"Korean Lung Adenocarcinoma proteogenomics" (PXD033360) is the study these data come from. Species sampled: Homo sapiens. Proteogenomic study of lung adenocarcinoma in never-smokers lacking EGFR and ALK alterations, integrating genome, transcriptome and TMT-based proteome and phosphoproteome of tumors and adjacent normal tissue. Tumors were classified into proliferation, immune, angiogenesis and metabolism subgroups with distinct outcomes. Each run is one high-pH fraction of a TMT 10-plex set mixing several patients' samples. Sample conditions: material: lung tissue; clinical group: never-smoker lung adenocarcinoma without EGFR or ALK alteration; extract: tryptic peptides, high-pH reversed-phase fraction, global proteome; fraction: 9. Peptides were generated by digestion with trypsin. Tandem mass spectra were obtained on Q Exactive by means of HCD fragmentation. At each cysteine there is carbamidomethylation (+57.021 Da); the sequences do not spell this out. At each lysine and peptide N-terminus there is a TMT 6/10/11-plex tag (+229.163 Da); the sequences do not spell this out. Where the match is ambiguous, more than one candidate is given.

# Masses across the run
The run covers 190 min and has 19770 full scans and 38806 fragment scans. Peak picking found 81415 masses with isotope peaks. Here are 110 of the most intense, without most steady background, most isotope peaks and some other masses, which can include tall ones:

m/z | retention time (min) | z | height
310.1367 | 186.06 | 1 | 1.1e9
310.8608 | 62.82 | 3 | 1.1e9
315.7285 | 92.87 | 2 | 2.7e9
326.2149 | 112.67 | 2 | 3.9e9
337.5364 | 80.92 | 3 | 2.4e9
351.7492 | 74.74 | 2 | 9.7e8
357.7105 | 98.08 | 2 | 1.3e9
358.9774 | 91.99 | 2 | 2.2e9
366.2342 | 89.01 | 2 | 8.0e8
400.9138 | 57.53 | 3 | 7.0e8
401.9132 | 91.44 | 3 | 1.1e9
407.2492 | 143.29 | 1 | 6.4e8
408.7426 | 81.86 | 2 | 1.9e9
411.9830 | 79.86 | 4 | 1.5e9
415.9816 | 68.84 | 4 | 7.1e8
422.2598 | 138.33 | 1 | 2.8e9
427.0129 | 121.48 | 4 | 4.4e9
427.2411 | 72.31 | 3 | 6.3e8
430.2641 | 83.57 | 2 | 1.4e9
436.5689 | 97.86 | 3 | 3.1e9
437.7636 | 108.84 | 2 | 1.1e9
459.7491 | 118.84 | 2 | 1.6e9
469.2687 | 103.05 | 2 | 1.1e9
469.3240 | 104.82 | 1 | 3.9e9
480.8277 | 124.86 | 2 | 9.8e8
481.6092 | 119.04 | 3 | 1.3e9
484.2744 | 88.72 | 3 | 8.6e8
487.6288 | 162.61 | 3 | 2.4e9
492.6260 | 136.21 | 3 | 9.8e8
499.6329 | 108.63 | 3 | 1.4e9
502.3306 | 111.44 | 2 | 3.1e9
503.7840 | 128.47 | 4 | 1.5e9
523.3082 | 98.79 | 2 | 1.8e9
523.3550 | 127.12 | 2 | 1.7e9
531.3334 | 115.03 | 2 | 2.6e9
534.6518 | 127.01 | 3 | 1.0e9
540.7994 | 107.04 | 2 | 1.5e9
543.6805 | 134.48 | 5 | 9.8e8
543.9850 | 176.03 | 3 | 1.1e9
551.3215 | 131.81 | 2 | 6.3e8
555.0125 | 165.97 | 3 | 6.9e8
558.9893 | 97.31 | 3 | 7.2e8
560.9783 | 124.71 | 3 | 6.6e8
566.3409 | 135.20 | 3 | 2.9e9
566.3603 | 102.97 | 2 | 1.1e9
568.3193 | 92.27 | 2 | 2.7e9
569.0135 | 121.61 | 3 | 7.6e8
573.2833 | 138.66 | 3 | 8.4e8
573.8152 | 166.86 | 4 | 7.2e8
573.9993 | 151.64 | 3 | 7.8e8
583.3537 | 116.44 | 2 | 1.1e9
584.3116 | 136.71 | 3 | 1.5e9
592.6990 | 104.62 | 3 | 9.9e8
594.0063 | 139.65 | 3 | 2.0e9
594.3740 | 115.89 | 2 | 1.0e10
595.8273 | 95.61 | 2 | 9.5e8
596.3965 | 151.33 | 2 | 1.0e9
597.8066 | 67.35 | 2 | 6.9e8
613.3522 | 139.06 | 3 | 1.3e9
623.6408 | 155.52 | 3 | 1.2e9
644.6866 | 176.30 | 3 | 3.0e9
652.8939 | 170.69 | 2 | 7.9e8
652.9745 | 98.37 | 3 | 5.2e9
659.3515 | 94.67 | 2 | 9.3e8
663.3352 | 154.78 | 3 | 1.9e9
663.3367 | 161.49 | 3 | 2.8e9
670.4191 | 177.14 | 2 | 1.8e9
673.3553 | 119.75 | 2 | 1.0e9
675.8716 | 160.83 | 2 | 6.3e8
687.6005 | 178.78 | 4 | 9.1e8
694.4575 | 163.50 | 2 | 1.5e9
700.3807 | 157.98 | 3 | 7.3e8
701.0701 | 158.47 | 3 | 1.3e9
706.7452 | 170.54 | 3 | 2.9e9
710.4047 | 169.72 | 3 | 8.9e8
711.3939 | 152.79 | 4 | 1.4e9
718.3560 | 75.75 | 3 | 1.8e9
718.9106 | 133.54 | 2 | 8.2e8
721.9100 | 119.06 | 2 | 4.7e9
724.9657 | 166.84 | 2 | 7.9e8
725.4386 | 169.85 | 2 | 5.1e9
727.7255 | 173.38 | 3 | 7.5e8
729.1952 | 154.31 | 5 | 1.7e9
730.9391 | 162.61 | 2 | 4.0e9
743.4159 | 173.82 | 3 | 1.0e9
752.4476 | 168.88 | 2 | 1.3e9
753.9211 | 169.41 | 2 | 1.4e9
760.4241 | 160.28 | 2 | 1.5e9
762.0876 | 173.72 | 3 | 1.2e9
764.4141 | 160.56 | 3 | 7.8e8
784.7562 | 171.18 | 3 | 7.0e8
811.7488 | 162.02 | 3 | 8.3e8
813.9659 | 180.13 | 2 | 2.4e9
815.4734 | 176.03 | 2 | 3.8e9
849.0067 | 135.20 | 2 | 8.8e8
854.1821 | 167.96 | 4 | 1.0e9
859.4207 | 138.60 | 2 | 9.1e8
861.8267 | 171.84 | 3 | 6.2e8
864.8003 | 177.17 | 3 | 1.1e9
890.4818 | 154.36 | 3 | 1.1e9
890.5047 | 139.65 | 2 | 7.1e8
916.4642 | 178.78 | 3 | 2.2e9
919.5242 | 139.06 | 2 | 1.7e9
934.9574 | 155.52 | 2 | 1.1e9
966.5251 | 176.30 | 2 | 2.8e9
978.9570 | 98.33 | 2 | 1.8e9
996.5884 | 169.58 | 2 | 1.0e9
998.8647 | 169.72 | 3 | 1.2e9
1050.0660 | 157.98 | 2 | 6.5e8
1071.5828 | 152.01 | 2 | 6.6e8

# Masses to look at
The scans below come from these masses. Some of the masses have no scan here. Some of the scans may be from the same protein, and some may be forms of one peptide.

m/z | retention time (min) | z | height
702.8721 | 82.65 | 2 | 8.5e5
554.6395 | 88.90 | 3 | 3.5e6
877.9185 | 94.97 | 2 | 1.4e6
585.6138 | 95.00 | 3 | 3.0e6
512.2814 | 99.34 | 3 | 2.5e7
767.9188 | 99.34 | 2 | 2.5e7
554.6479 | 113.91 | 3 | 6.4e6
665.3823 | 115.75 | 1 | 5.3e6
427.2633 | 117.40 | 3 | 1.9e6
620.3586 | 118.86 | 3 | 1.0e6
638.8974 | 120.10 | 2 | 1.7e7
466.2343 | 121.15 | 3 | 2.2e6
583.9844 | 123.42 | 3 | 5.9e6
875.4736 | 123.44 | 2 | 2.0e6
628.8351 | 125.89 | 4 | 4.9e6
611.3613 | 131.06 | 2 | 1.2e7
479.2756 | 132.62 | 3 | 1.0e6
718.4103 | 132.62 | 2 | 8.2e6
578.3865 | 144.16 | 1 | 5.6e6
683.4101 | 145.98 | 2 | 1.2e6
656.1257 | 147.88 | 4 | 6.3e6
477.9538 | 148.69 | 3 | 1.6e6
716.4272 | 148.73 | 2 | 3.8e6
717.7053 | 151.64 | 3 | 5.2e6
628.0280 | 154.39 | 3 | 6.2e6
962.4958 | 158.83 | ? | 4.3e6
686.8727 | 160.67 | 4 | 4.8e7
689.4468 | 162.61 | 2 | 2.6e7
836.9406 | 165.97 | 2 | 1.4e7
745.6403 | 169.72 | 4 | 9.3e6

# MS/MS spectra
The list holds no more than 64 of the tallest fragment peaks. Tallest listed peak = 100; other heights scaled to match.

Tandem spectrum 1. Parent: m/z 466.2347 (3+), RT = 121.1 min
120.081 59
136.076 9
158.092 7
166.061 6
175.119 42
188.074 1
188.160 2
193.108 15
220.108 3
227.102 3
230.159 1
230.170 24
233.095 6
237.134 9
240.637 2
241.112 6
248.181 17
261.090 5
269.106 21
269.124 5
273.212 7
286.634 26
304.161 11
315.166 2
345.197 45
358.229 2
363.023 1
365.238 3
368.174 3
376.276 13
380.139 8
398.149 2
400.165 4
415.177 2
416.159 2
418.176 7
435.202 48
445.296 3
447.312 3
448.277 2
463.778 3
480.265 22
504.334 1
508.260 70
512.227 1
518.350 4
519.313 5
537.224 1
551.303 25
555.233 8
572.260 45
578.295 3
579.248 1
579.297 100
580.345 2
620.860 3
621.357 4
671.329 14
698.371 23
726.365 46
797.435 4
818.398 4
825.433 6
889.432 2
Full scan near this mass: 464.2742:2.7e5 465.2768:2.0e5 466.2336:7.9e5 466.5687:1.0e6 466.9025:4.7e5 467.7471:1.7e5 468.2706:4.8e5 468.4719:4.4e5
Best candidate: DYAFVHMER
Conf.: almost certain, 99%
Peaks accounted for: {"y1": 175.119, "y2": 304.161, "y3": 435.202, "y4": 572.260, "y4++": 286.634, "y5": 671.329, "y6": 818.398, "y7": 889.432, "b1": 345.197, "b2": 508.260, "b3": 579.297, "b4": 726.365, "b5": 825.433, "y1-NH3": 158.092, "y3-NH3": 418.176, "y4-NH3": 555.233, "a2": 480.265, "a3": 551.303, "a4": 698.371, "a5": 797.435, "internal-ME-CO": 233.095, "internal-VH": 237.134, "internal-HM-CO": 241.112, "internal-ME": 261.090, "internal-HM": 269.106, "internal-VHM": 368.174, "internal-HME-H2O": 380.139, "internal-HME": 398.149, "imm(F)": 120.081, "imm(Y)": 136.076, "intact tag": 230.170}

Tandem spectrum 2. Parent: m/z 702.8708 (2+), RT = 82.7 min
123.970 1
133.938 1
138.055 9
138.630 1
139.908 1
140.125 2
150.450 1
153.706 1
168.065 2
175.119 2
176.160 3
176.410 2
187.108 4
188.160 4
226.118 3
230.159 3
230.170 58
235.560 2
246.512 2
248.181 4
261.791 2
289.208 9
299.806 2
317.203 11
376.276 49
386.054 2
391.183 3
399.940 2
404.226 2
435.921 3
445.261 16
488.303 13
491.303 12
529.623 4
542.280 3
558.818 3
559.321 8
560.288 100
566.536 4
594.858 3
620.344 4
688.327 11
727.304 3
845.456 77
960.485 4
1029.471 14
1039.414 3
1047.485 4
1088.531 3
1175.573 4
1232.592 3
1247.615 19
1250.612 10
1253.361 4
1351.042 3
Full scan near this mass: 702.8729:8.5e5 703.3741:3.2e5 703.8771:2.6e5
Best candidate: SQDPQEDK
Conf.: almost certain, 99%
Peaks accounted for: {"y1": 376.276, "y2": 491.303, "y3": 620.344, "y5": 845.456, "y6": 960.485, "b1": 317.203, "b2": 445.261, "b3": 560.288, "b7": 1029.471, "b3-H2O": 542.280, "a1": 289.208, "internal-PQ": 226.118, "intact tag": 230.170}

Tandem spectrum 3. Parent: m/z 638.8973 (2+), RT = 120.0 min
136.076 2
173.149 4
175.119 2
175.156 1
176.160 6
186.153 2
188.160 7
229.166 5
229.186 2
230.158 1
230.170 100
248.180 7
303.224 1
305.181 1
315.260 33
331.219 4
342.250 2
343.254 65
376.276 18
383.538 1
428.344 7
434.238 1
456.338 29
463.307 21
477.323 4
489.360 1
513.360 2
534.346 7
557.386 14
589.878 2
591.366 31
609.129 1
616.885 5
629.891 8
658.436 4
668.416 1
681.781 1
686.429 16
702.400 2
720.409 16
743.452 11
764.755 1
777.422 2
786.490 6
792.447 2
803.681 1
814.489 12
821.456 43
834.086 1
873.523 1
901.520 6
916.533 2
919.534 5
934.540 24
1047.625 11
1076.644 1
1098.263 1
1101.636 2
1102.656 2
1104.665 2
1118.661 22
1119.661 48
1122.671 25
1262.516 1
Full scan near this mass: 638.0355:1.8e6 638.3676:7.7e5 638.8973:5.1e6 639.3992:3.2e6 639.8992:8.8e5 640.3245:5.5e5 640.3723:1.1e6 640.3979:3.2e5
Best candidate: LITEGASK
Conf.: almost certain, 99%
Peaks accounted for: {"y1": 376.276, "y2": 463.307, "y3": 534.346, "y4": 591.366, "y5": 720.409, "y6": 821.456, "y7": 934.540, "b1": 343.254, "b2": 456.338, "b3": 557.386, "b4": 686.429, "b5": 743.452, "b6": 814.489, "b7": 901.520, "y5-H2O": 702.400, "y7-H2O": 916.533, "b4-H2O": 668.416, "a1": 315.260, "a2": 428.344, "a4": 658.436, "a6": 786.490, "a7": 873.523, "precursor-H2O++": 629.891, "intact tag": 230.170}

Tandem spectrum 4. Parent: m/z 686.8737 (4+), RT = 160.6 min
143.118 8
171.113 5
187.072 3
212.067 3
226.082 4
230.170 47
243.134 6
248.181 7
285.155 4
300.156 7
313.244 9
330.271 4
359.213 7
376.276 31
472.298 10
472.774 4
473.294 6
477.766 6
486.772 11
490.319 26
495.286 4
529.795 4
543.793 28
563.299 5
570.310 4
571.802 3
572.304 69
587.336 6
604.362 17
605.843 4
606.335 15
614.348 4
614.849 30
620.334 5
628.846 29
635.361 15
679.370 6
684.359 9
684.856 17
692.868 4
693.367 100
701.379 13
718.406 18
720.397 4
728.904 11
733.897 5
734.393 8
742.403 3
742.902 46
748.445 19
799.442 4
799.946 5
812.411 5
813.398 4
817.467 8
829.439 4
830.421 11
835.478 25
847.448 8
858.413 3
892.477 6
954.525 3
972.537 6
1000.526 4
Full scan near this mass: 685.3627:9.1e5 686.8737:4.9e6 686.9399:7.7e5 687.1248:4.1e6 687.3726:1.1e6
Best candidate: no peptide assigned
Several fragments fit a peptide of similar m/z: ELYLSHNGIEVIEGLENNNK [z=4] - y1 376.276, b2 472.298, y2 490.319, y3 604.362, b3 635.361, y4 718.406, b4 748.445, b5 835.478, y5 847.448, b6 972.537

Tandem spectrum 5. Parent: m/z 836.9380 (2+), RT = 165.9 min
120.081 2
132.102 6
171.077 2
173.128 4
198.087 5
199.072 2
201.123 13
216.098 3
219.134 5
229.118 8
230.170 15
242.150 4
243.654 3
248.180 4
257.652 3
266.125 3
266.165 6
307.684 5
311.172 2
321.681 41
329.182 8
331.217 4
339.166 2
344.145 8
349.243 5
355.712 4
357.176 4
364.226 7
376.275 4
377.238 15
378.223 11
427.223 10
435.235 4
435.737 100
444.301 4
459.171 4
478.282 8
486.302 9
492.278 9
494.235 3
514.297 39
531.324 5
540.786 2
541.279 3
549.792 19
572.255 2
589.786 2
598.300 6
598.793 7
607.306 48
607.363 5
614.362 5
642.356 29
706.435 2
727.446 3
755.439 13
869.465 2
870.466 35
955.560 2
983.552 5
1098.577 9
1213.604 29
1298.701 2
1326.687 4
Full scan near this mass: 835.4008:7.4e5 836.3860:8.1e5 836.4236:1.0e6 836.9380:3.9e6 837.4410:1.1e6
Best candidate: FHQLDIDDLQSI
Conf.: almost certain, 99%
Peaks accounted for: {"y1": 132.102, "y2": 219.134, "b1": 377.238, "b2": 514.297, "b3": 642.356, "b4": 755.439, "b5": 870.466, "b6": 983.552, "b6++": 492.278, "b7": 1098.577, "b7++": 549.792, "b8": 1213.604, "b8++": 607.306, "b9": 1326.687, "y2-H2O": 201.123, "y3-H2O": 329.182, "b7-H2O++": 540.786, "b7-NH3++": 541.279, "b8-H2O++": 598.300, "b8-NH3++": 598.793, "a1": 349.243, "a2": 486.302, "a3": 614.362, "a4": 727.446, "a6": 955.560, "a9": 1298.701, "internal-QS-H2O": 198.087, "internal-QS": 216.098, "internal-LD": 229.118, "internal-QL": 242.150, "internal-HQ": 266.125, "internal-DID": 344.145, "internal-QLD": 357.176, "internal-DIDD": 459.171, "internal-HQLD": 494.235, "imm(F)": 120.081, "intact tag": 230.170}

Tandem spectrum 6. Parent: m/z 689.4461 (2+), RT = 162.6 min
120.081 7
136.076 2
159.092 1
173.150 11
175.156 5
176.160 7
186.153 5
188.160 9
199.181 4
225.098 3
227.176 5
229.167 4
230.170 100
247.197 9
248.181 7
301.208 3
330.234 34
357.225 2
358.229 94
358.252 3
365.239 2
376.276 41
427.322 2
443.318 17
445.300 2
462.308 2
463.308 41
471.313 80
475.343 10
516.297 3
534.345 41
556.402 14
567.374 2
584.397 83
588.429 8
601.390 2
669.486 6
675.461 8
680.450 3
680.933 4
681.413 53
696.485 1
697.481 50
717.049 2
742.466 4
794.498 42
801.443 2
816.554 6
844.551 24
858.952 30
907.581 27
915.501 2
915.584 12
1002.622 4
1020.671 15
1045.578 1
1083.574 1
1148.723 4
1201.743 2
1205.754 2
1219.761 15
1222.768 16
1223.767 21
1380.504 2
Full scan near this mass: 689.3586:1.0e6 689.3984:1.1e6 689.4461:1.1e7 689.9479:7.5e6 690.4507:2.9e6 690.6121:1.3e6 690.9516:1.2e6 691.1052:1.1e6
Best candidate: QLLLFASK
Conf.: almost certain, 99%
Peaks accounted for: {"y1": 376.276, "y2": 463.308, "y3": 534.345, "y4": 681.413, "y5": 794.498, "y6": 907.581, "y7": 1020.671, "b1": 358.229, "b2": 471.313, "b3": 584.397, "b4": 697.481, "b5": 844.551, "b6": 915.584, "b7": 1002.622, "y2-H2O": 445.300, "b3-NH3": 567.374, "a1": 330.234, "a2": 443.318, "a3": 556.402, "a4": 669.486, "a5": 816.554, "precursor-NH3++": 680.933, "internal-LL-CO": 199.181, "internal-LL": 227.176, "imm(F)": 120.081, "intact tag": 230.170}

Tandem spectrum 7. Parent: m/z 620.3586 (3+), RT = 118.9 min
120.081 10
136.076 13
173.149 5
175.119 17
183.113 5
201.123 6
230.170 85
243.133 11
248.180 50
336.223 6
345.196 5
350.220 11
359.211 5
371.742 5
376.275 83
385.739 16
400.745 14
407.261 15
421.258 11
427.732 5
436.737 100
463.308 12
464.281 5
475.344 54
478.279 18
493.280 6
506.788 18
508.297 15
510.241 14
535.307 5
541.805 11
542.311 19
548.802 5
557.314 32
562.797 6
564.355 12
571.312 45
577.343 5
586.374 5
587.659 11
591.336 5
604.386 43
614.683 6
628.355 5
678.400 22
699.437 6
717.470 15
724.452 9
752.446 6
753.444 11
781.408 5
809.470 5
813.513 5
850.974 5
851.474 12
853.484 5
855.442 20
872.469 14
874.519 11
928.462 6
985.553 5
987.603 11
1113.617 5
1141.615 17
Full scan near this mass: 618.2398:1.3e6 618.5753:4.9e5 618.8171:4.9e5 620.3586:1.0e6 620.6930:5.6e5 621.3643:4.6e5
Best candidate: EIREDLPVNTSK
Conf.: almost certain, 99%
Peaks accounted for: {"y1": 376.275, "y2": 463.308, "y3": 564.355, "y4": 678.400, "y6": 874.519, "y7": 987.603, "b1": 359.211, "b5": 872.469, "b5++": 436.737, "b6": 985.553, "b6++": 493.280, "b7++": 541.805, "b8++": 591.336, "b5-NH3": 855.442, "b5-H2O++": 427.732, "precursor-NH3+++": 614.683, "intact tag": 230.170}

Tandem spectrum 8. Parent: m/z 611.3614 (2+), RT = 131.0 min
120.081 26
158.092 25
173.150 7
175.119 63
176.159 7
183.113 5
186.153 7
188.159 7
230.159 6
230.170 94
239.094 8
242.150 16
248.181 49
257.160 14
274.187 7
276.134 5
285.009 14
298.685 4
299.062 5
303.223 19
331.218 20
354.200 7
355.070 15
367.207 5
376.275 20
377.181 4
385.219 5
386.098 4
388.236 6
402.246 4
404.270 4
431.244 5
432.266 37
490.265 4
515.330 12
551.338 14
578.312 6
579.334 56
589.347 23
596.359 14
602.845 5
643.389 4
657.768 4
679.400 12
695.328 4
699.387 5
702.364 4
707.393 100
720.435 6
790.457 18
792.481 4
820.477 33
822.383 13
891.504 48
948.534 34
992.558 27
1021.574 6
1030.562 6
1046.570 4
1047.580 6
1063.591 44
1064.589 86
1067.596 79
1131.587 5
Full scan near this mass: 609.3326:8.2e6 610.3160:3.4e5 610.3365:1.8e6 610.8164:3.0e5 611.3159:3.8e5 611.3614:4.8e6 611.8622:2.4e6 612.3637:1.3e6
Best candidate: TTFQLQVR
Conf.: almost certain, 99%
Peaks accounted for: {"y1": 175.119, "y2": 274.187, "y3": 402.246, "y4": 515.330, "y5": 643.389, "y6": 790.457, "y7": 891.504, "b1": 331.218, "b2": 432.266, "b3": 579.334, "b4": 707.393, "b5": 820.477, "b6": 948.534, "y1-NH3": 158.092, "y2-NH3": 257.160, "y3-NH3": 385.219, "a1": 303.223, "a2": 404.270, "a3": 551.338, "a4": 679.400, "a5": 792.481, "precursor-NH3++": 602.845, "internal-QL": 242.150, "internal-FQ": 276.134, "internal-TFQ": 377.181, "internal-TFQL": 490.265, "imm(F)": 120.081, "intact tag": 230.170}

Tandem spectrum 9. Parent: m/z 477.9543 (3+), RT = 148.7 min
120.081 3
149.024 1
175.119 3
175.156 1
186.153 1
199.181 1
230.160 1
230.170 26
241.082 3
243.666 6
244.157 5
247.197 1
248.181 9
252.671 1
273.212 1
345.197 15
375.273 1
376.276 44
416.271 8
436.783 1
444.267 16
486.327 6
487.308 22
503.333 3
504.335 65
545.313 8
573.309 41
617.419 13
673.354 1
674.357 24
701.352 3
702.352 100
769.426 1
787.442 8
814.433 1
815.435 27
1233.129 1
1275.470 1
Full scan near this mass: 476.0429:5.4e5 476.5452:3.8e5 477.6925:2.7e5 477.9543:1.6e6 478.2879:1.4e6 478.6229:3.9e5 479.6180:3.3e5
Best candidate: DVEELIQK
Conf.: almost certain, 99%
Peaks accounted for: {"y1": 376.276, "y2": 504.335, "y2++": 252.671, "y3": 617.419, "b1": 345.197, "b2": 444.267, "b3": 573.309, "b4": 702.352, "b5": 815.435, "y2-H2O": 486.327, "y2-NH3": 487.308, "y2-NH3++": 244.157, "a2": 416.271, "a3": 545.313, "a4": 674.357, "a5": 787.442, "intact tag": 230.170}

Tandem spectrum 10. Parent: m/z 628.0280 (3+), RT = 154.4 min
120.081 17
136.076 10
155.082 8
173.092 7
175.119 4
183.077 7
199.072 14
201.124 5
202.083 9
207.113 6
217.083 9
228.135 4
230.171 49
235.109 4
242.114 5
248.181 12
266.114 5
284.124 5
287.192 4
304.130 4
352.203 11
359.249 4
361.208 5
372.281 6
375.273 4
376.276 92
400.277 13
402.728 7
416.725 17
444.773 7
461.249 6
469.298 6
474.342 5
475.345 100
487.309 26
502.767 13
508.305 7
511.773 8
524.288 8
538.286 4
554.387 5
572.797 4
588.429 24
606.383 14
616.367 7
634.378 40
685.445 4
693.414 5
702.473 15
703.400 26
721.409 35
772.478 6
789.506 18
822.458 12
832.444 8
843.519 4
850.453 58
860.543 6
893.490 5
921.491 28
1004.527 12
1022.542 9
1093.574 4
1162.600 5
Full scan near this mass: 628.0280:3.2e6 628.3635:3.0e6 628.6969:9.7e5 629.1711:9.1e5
Best candidate: GLSFSEATASNLVK
Conf.: almost certain, 99%
Peaks accounted for: {"y1": 376.276, "y2": 475.345, "y3": 588.429, "y4": 702.473, "y5": 789.506, "y6": 860.543, "b1": 287.192, "b2": 400.277, "b3": 487.309, "b4": 634.378, "b5": 721.409, "b6": 850.453, "b7": 921.491, "b8": 1022.542, "b9": 1093.574, "y1-NH3": 359.249, "y4-NH3": 685.445, "y5-NH3": 772.478, "y6-NH3": 843.519, "y8-NH3++": 508.305, "b3-H2O": 469.298, "b4-H2O": 616.367, "b5-H2O": 703.400, "b6-H2O": 832.444, "b8-H2O": 1004.527, "b10-H2O": 1162.600, "a2": 372.281, "a4": 606.383, "a5": 693.414, "a6": 822.458, "a7": 893.490, "internal-AT-H2O": 155.082, "internal-AT": 173.092, "internal-SE-H2O": 199.072, "internal-LS": 201.124, "internal-SN": 202.083, "internal-SF-CO": 207.113, "internal-SE": 217.083, "internal-NL": 228.135, "internal-SF": 235.109, "imm(F)": 120.081, "intact tag": 230.171}

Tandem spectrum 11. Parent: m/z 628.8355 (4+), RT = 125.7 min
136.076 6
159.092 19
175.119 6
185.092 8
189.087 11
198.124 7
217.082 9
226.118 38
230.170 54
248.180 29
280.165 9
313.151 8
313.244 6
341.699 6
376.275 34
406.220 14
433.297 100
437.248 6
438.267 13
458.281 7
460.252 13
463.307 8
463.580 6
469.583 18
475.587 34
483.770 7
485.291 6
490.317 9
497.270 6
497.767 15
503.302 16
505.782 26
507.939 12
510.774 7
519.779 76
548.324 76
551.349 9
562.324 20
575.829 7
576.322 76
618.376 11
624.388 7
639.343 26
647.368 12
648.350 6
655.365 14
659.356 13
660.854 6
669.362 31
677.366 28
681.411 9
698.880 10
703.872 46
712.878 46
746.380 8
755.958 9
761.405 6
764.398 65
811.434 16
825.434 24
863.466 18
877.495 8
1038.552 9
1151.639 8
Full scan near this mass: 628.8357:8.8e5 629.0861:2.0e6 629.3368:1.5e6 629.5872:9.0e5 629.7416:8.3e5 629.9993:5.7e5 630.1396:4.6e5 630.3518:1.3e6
Best candidate: IDRGETHLWSPQVSEDGK
Conf.: almost certain, 99%
Peaks accounted for: {"y1": 376.275, "y2": 433.297, "y3": 548.324, "y4": 677.366, "y5": 764.398, "y6": 863.466, "b2": 458.281, "b7": 1038.552, "b7++": 519.779, "b8": 1151.639, "b8++": 576.322, "b9++": 669.362, "b10++": 712.878, "b10+++": 475.587, "b11++": 761.405, "b11+++": 507.939, "b12++": 825.434, "y4-H2O": 659.356, "b7-H2O++": 510.774, "b9-NH3++": 660.854, "b10-H2O++": 703.872, "internal-SP": 185.092, "internal-SE-CO": 189.087, "internal-PQ-CO": 198.124, "internal-SE": 217.082, "internal-PQ": 226.118, "internal-SPQ": 313.151, "imm(W)": 159.092, "intact tag": 230.170}

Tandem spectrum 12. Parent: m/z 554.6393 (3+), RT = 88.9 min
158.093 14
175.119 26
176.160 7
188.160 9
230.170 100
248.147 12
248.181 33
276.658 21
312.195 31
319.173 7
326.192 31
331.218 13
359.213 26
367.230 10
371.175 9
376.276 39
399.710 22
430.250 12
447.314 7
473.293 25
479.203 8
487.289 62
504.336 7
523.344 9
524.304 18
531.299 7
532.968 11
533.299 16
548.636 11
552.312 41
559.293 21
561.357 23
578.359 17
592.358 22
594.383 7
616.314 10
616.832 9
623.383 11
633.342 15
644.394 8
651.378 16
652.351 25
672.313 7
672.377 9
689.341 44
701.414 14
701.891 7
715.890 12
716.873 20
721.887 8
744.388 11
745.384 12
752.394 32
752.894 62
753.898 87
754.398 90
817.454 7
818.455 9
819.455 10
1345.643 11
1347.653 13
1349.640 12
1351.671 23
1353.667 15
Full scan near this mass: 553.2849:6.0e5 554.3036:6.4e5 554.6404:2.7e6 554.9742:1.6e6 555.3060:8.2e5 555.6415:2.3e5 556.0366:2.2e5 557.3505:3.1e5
Best candidate: EAEGKPLCSGR
Conf.: almost certain, 99%
Peaks accounted for: {"y1": 175.119, "y3": 319.173, "y4": 479.203, "y6": 689.341, "y8++": 552.312, "y9++": 616.832, "y10++": 652.351, "b1": 359.213, "b2": 430.250, "b3": 559.293, "b4": 616.314, "b5++": 487.289, "b7++": 592.358, "b8++": 672.377, "b9++": 715.890, "y1-NH3": 158.093, "y6-NH3": 672.313, "a1": 331.218, "a3": 531.299, "precursor-H2O+++": 548.636, "internal-PLC": 371.175, "intact tag": 230.170}

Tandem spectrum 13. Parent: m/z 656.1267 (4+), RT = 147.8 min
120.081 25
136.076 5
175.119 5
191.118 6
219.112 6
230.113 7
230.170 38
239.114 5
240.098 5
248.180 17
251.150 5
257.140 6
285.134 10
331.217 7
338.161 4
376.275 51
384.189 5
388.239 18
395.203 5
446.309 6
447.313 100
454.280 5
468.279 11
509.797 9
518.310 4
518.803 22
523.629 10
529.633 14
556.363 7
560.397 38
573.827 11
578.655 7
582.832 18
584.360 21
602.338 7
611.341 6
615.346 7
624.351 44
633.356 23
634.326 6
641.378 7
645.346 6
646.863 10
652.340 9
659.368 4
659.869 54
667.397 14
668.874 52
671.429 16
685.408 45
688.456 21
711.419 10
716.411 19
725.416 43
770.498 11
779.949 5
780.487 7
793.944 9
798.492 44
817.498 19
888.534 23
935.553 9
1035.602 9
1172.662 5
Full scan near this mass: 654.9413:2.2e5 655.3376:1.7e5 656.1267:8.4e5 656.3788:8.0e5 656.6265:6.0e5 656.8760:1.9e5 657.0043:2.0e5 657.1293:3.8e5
Best candidate: TGPVTLHTQTAIHFAEQIAK
Conf.: almost certain, 99%
Peaks accounted for: {"y1": 376.275, "y2": 447.313, "y3": 560.397, "y4": 688.456, "y5": 817.498, "y6": 888.534, "y7": 1035.602, "y7++": 518.310, "y8": 1172.662, "b1": 331.217, "b2": 388.239, "b4": 584.360, "b5": 685.408, "b6": 798.492, "b7": 935.553, "b7++": 468.279, "b8++": 518.803, "b9++": 582.832, "b10++": 633.356, "b11++": 668.874, "b12++": 725.416, "b13++": 793.944, "b13+++": 529.633, "b14+++": 578.655, "b15+++": 602.338, "b16+++": 645.346, "y4-NH3": 671.429, "b5-H2O": 667.397, "b6-H2O": 780.487, "b8-H2O++": 509.797, "b9-H2O++": 573.827, "b10-H2O++": 624.351, "b11-H2O++": 659.869, "b12-H2O++": 716.411, "a4": 556.363, "a6": 770.498, "internal-FA-CO": 191.118, "internal-FA": 219.112, "internal-TQ": 230.113, "internal-HT": 239.114, "internal-LH": 251.150, "internal-HF-CO": 257.140, "internal-HF": 285.134, "imm(F)": 120.081, "intact tag": 230.170}

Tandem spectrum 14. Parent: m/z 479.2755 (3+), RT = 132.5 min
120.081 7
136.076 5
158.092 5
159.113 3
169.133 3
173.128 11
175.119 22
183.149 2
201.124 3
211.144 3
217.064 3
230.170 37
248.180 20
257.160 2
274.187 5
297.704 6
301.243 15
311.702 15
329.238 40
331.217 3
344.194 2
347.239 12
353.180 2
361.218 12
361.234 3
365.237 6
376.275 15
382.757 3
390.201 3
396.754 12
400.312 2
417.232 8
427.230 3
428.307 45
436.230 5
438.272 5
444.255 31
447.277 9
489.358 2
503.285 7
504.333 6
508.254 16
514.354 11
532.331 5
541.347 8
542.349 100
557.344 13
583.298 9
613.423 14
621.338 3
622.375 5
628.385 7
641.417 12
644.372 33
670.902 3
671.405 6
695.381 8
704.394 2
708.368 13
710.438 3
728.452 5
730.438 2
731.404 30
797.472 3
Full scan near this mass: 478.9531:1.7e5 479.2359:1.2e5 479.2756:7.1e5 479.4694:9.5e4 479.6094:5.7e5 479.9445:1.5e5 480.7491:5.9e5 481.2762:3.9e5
Best candidate: VVNVSSIM[Oxidation]SVR
Conf.: almost certain, 99%
Peaks accounted for: {"y1": 175.119, "y2": 274.187, "y3": 361.218, "y4": 508.254, "y5": 621.338, "y6": 708.368, "b1": 329.238, "b2": 428.307, "b3": 542.349, "b4": 641.417, "b5": 728.452, "y1-NH3": 158.092, "y2-NH3": 257.160, "y3-NH3": 344.194, "y4-CH4SO": 444.255, "y5-CH4SO": 557.344, "y6-CH4SO": 644.372, "y7-CH4SO": 731.404, "b5-H2O": 710.438, "b6-H2O": 797.472, "a1": 301.243, "a2": 400.312, "a3": 514.354, "a4": 613.423, "internal-SI-CO": 173.128, "internal-SI": 201.124, "intact tag": 230.170}

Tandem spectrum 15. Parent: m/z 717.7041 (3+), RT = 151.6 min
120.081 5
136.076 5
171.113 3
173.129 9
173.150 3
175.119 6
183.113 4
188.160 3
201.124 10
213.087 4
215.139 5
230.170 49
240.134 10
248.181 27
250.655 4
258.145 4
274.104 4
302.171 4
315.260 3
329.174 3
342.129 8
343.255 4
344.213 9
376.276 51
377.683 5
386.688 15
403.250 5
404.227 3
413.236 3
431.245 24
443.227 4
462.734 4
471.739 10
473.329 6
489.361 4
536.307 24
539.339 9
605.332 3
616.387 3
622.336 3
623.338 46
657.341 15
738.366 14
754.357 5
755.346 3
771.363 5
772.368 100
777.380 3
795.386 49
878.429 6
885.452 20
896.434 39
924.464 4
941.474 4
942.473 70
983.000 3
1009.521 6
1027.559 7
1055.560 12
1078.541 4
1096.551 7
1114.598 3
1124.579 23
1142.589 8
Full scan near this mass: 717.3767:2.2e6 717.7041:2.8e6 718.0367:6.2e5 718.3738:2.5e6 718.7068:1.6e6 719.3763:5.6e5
Best candidate: NSPEDLGLSLTGDSCK
Conf.: almost certain, 99%
Peaks accounted for: {"y1": 376.276, "y2": 536.307, "y3": 623.338, "y4": 738.366, "y5": 795.386, "y6": 896.434, "y7": 1009.521, "y8": 1096.551, "b1": 344.213, "b2": 431.245, "b4": 657.341, "b5": 772.368, "b6": 885.452, "b7": 942.473, "b8": 1055.560, "b9": 1142.589, "y3-H2O": 605.332, "y5-H2O": 777.380, "y6-H2O": 878.429, "y8-H2O": 1078.541, "b2-H2O": 413.236, "b5-H2O": 754.357, "b5-NH3": 755.346, "b7-H2O": 924.464, "b9-H2O": 1124.579, "a2": 403.250, "a8": 1027.559, "a9": 1114.598, "internal-LG": 171.113, "internal-LS-CO": 173.129, "internal-LS-H2O": 183.113, "internal-LS": 201.124, "internal-LT": 215.139, "internal-GLS-H2O": 240.134, "internal-GLS": 258.145, "internal-TGD": 274.104, "internal-SLT": 302.171, "internal-PED": 342.129, "intact tag": 230.170}

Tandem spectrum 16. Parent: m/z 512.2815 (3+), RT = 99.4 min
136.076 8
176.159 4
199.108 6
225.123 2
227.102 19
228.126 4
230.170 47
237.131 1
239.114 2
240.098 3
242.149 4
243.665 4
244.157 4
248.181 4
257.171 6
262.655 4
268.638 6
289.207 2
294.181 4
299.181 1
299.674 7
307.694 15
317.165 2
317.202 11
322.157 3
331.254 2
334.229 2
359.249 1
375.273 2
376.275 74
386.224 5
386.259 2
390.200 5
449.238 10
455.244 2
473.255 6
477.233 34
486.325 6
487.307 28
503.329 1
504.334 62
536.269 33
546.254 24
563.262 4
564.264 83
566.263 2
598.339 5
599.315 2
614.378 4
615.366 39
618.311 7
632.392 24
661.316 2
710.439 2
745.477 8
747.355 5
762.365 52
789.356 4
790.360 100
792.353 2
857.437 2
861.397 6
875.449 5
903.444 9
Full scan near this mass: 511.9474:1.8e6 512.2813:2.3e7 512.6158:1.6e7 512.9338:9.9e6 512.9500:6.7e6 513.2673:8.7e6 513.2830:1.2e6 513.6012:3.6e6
Best candidate: SCSPELQQK
Conf.: almost certain, 99%
Peaks accounted for: {"y1": 376.275, "y2": 504.334, "y3": 632.392, "y4": 745.477, "b1": 317.202, "b2": 477.233, "b3": 564.264, "b4": 661.316, "b5": 790.360, "b6": 903.444, "y1-NH3": 359.249, "y2-H2O": 486.325, "y2-NH3": 487.307, "y2-NH3++": 244.157, "y3-H2O": 614.378, "y3-NH3": 615.366, "b3-H2O": 546.254, "a1": 289.207, "a2": 449.238, "a3": 536.269, "a5": 762.365, "a6": 875.449, "internal-PE-CO": 199.108, "internal-PE": 227.102, "internal-LQ": 242.149, "intact tag": 230.170}

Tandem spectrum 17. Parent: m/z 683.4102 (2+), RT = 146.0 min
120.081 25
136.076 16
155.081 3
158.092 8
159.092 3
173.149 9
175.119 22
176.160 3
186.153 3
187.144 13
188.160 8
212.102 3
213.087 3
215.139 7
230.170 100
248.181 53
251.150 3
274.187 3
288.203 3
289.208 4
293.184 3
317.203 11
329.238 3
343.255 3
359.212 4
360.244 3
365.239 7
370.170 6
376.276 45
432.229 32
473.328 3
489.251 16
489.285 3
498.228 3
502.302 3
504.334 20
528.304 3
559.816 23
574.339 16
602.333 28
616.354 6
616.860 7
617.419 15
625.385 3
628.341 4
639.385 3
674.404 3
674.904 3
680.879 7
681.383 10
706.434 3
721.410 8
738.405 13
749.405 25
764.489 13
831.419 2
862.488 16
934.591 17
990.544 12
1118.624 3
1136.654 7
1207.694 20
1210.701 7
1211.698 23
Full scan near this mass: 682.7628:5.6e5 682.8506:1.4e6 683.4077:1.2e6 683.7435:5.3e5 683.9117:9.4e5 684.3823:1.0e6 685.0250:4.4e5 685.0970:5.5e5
Best candidate: SDGLFLQK
Conf.: almost certain, 99%
Peaks accounted for: {"y1": 376.276, "y2": 504.334, "y3": 617.419, "y4": 764.489, "y6": 934.591, "b1": 317.203, "b2": 432.229, "b3": 489.251, "b4": 602.333, "b5": 749.405, "b6": 862.488, "b7": 990.544, "a1": 289.208, "a4": 574.339, "a5": 721.410, "precursor-H2O++": 674.404, "precursor-NH3++": 674.904, "internal-LFLQ": 502.302, "imm(F)": 120.081, "intact tag": 230.170}

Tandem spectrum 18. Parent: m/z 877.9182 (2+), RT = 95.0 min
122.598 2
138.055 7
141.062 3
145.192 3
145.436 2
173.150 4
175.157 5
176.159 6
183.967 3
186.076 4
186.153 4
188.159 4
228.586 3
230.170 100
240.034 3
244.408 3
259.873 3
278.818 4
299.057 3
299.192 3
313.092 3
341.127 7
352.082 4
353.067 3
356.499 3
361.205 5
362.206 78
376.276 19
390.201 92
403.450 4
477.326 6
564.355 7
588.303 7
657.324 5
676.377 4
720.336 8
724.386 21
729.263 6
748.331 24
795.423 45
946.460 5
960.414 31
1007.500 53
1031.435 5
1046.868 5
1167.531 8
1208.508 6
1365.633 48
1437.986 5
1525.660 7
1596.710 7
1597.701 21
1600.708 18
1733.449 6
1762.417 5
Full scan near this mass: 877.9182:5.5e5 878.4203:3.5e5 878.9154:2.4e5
Best candidate: CPTCPDACSTK
Conf.: almost certain, 99%
Peaks accounted for: {"y1": 376.276, "y2": 477.326, "y3": 564.355, "y4": 724.386, "y5": 795.423, "y7": 1007.500, "y8": 1167.531, "y10": 1365.633, "b1": 390.201, "b3": 588.303, "b4": 748.331, "b6": 960.414, "a1": 362.206, "a4": 720.336, "intact tag": 230.170}

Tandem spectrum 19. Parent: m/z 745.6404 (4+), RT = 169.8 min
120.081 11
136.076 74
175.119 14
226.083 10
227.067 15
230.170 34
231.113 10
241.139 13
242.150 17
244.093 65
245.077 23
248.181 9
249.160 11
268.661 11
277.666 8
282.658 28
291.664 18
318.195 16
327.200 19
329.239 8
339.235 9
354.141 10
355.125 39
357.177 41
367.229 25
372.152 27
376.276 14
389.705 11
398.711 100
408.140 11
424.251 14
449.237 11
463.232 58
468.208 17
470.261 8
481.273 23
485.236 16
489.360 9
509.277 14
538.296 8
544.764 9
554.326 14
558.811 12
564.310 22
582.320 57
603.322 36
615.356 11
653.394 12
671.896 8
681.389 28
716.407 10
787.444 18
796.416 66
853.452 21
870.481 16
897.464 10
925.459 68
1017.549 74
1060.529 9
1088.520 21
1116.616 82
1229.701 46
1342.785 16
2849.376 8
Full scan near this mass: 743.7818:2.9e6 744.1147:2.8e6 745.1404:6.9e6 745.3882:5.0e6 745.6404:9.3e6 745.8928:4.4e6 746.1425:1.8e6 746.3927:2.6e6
Best candidate: HGGTVDEYLQDQLIVFM[Oxidation]ALANGVSR picked at isotope +1
Conf.: almost certain, 98%
Peaks accounted for: {"y1": 175.119, "y6": 603.322, "y7": 716.407, "y8": 787.444, "b1": 367.229, "b2": 424.251, "b3": 481.273, "b3++": 241.139, "b4": 582.320, "b4++": 291.664, "b5": 681.389, "b6": 796.416, "b6++": 398.711, "b7": 925.459, "b7++": 463.232, "b8": 1088.520, "b8++": 544.764, "y9-CH4SO": 870.481, "y10-CH4SO": 1017.549, "y11-CH4SO": 1116.616, "y12-CH4SO": 1229.701, "y13-CH4SO": 1342.785, "b4-H2O": 564.310, "b4-H2O++": 282.658, "b6-H2O++": 389.705, "a1": 339.235, "a4": 554.326, "a5": 653.394, "a7": 897.464, "a8": 1060.529, "internal-DE-H2O": 227.067, "internal-LQ": 242.150, "internal-QD": 244.093, "internal-DE": 245.077, "internal-LQD": 357.177, "internal-QDQ": 372.152, "internal-DEY": 408.140, "internal-DQLI": 470.261, "internal-LQDQ": 485.236, "imm(F)": 120.081, "imm(Y)": 136.076, "intact tag": 230.170}

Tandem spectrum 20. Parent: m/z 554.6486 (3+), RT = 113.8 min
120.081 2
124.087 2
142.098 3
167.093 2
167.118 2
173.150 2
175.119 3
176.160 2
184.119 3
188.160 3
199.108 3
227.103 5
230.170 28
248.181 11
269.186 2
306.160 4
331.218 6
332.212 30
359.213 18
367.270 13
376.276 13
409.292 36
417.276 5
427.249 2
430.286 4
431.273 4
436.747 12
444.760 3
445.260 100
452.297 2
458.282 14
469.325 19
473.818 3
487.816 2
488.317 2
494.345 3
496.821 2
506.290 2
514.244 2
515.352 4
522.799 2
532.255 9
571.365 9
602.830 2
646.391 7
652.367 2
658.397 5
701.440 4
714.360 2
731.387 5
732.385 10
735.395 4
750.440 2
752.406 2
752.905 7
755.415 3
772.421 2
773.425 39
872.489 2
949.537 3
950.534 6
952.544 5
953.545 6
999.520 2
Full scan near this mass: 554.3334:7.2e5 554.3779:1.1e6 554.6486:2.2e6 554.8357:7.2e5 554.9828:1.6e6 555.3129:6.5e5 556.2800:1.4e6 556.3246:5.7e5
Best candidate: EVLSDPEMRK
Conf.: almost certain, 99%
Peaks accounted for: {"y1": 376.276, "y3++": 332.212, "y5++": 445.260, "y8++": 602.830, "y9++": 652.367, "b1": 359.213, "b2": 458.282, "b3": 571.365, "b4": 658.397, "b5": 773.425, "b7": 999.520, "y2-NH3": 515.352, "y3-NH3": 646.391, "y5-NH3": 872.489, "y5-NH3++": 436.747, "b5-H2O": 755.415, "a1": 331.218, "a2": 430.286, "internal-PE-CO": 199.108, "internal-PE": 227.103, "internal-PEMR": 514.244, "intact tag": 230.170}

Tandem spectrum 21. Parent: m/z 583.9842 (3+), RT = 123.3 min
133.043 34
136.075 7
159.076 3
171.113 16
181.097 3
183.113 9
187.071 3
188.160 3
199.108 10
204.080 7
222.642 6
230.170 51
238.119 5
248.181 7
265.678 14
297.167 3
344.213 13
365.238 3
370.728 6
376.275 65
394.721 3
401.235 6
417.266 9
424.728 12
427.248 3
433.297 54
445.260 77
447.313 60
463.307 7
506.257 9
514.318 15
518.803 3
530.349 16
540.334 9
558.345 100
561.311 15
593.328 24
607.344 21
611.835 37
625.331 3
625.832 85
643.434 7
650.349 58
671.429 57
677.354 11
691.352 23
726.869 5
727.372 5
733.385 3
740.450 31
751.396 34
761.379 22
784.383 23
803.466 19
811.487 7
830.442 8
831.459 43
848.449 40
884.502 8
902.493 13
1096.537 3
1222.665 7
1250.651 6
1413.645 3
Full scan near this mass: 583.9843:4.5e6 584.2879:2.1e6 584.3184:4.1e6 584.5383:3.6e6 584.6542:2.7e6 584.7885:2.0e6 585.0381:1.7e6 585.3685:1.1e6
Best candidate: NTIICAPTGCGK
Conf.: almost certain, 99%
Peaks accounted for: {"y1": 376.275, "y2": 433.297, "y3": 593.328, "y3++": 297.167, "y4": 650.349, "y5": 751.396, "y6": 848.449, "y6++": 424.728, "b1": 344.213, "b2": 445.260, "b3": 558.345, "b4": 671.429, "b5": 831.459, "b6": 902.493, "y5-H2O": 733.385, "y6-H2O": 830.442, "b2-H2O": 427.248, "b3-H2O": 540.334, "a2": 417.266, "a3": 530.349, "a4": 643.434, "a5": 803.466, "internal-TG": 159.076, "internal-PT-CO": 171.113, "internal-PT-H2O": 181.097, "internal-PT": 199.108, "imm(C(cam))": 133.043, "intact tag": 230.170}

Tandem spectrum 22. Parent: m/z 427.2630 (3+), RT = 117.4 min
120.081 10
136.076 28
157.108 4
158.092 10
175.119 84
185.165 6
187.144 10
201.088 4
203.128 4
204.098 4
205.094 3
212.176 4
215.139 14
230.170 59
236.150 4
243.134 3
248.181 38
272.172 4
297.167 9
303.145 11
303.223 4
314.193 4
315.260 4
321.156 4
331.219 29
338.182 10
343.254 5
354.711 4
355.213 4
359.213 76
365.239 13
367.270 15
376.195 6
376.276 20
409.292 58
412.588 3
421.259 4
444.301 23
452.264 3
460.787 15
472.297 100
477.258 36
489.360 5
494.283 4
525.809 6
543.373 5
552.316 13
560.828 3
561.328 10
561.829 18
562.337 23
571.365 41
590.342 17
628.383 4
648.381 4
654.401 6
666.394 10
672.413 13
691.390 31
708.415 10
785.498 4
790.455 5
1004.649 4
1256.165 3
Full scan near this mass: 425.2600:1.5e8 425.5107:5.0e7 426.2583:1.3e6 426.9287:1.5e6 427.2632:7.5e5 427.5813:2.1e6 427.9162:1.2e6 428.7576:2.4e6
Best candidate: ELVTLYRR picked at isotope +1
Conf.: almost certain, 99%
Peaks accounted for: {"y1": 175.119, "y2": 331.219, "y3": 494.283, "y5": 708.415, "y5++": 354.711, "y7++": 460.787, "b1": 359.213, "b2": 472.297, "b3": 571.365, "b4": 672.413, "b5": 785.498, "y1-H2O": 157.108, "y1-NH3": 158.092, "y2-NH3": 314.193, "y3-NH3": 477.258, "y4-NH3": 590.342, "y5-NH3": 691.390, "y6-NH3": 790.455, "b4-H2O": 654.401, "a2": 444.301, "a3": 543.373, "internal-TL-CO": 187.144, "internal-TL": 215.139, "imm(Y)": 136.076, "intact tag": 230.170, "y5++ 13C": 355.213}

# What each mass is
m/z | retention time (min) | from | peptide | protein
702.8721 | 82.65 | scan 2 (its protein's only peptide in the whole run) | SQDPQEDK | FAM114A1 (rests on one peptide)
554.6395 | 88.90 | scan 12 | EAEGKPLCSGR | ITGB5
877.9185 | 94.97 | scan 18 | CPTCPDACSTK | ITGB5
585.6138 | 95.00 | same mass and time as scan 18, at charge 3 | CPTCPDACSTK | ITGB5
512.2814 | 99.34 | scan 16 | SCSPELQQK | CBR1
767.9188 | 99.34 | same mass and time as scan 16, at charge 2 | SCSPELQQK | CBR1
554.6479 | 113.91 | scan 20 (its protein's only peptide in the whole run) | EVLSDPEMRK | DNAJC3 (rests on one peptide)
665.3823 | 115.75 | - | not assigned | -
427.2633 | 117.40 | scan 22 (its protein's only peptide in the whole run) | ELVTLYRR picked at isotope +1 | PLEKHO2 (rests on one peptide)
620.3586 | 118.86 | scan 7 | EIREDLPVNTSK | MTDH
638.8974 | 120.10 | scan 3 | LITEGASK | IDH3A
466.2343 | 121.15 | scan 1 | DYAFVHMER | RBM4B (or a close relative)
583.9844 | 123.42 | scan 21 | NTIICAPTGCGK | RIGI
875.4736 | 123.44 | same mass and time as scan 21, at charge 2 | NTIICAPTGCGK | RIGI
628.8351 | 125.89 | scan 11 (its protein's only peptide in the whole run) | IDRGETHLWSPQVSEDGK | PDLIM3 (rests on one peptide)
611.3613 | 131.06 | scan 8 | TTFQLQVR | ITGB5
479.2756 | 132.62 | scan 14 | VVNVSSIM[Oxidation]SVR | CBR1
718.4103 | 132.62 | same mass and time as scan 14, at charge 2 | VVNVSSIM[Oxidation]SVR | CBR1
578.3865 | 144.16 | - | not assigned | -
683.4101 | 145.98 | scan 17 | SDGLFLQK | IDH3A
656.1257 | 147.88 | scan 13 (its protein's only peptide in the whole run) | TGPVTLHTQTAIHFAEQIAK | RTCA (rests on one peptide)
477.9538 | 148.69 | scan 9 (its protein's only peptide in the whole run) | DVEELIQK | PALM2AKAP2 (or a close relative) (rests on one peptide)
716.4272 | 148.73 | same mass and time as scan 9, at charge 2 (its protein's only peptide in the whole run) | DVEELIQK | PALM2AKAP2 (or a close relative) (rests on one peptide)
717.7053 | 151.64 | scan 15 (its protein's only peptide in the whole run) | NSPEDLGLSLTGDSCK | TP53BP1 (rests on one peptide)
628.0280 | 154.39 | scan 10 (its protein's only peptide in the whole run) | GLSFSEATASNLVK | ADD3 (rests on one peptide)
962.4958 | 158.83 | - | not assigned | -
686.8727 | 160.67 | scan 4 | not assigned | -
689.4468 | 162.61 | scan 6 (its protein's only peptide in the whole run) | QLLLFASK | DHX9 (rests on one peptide)
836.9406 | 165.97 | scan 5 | FHQLDIDDLQSI | CBR1 (or a close relative)
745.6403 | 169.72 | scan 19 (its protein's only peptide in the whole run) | HGGTVDEYLQDQLIVFM[Oxidation]ALANGVSR picked at isotope +1 | RTCA (rests on one peptide)

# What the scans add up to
- Scans 3 and 17: 2 peptides of Isocitrate dehydrogenase [NAD] subunit alpha, mitochondrial (IDH3A, P50213). These scans cover residues 170-177 and 207-214 of its 366 residues.
- Scans 5, 14 and 16: 3 peptides of Carbonyl reductase [NADPH] 1 (CBR1, P16152). These scans cover residues 59-70, 135-145 and 149-157 of its 277 residues. 1 of the peptides could also come from a close relative.
- Scans 8, 12 and 18: 3 peptides of Integrin beta-5 (ITGB5, P18084). These scans cover residues 124-131, 515-525 and 628-638 of its 799 residues.
- Scans 13 and 19: 2 peptides of RNA 3'-terminal phosphate cyclase (RTCA, O00442). These scans cover residues 287-311 and 314-333 of its 366 residues.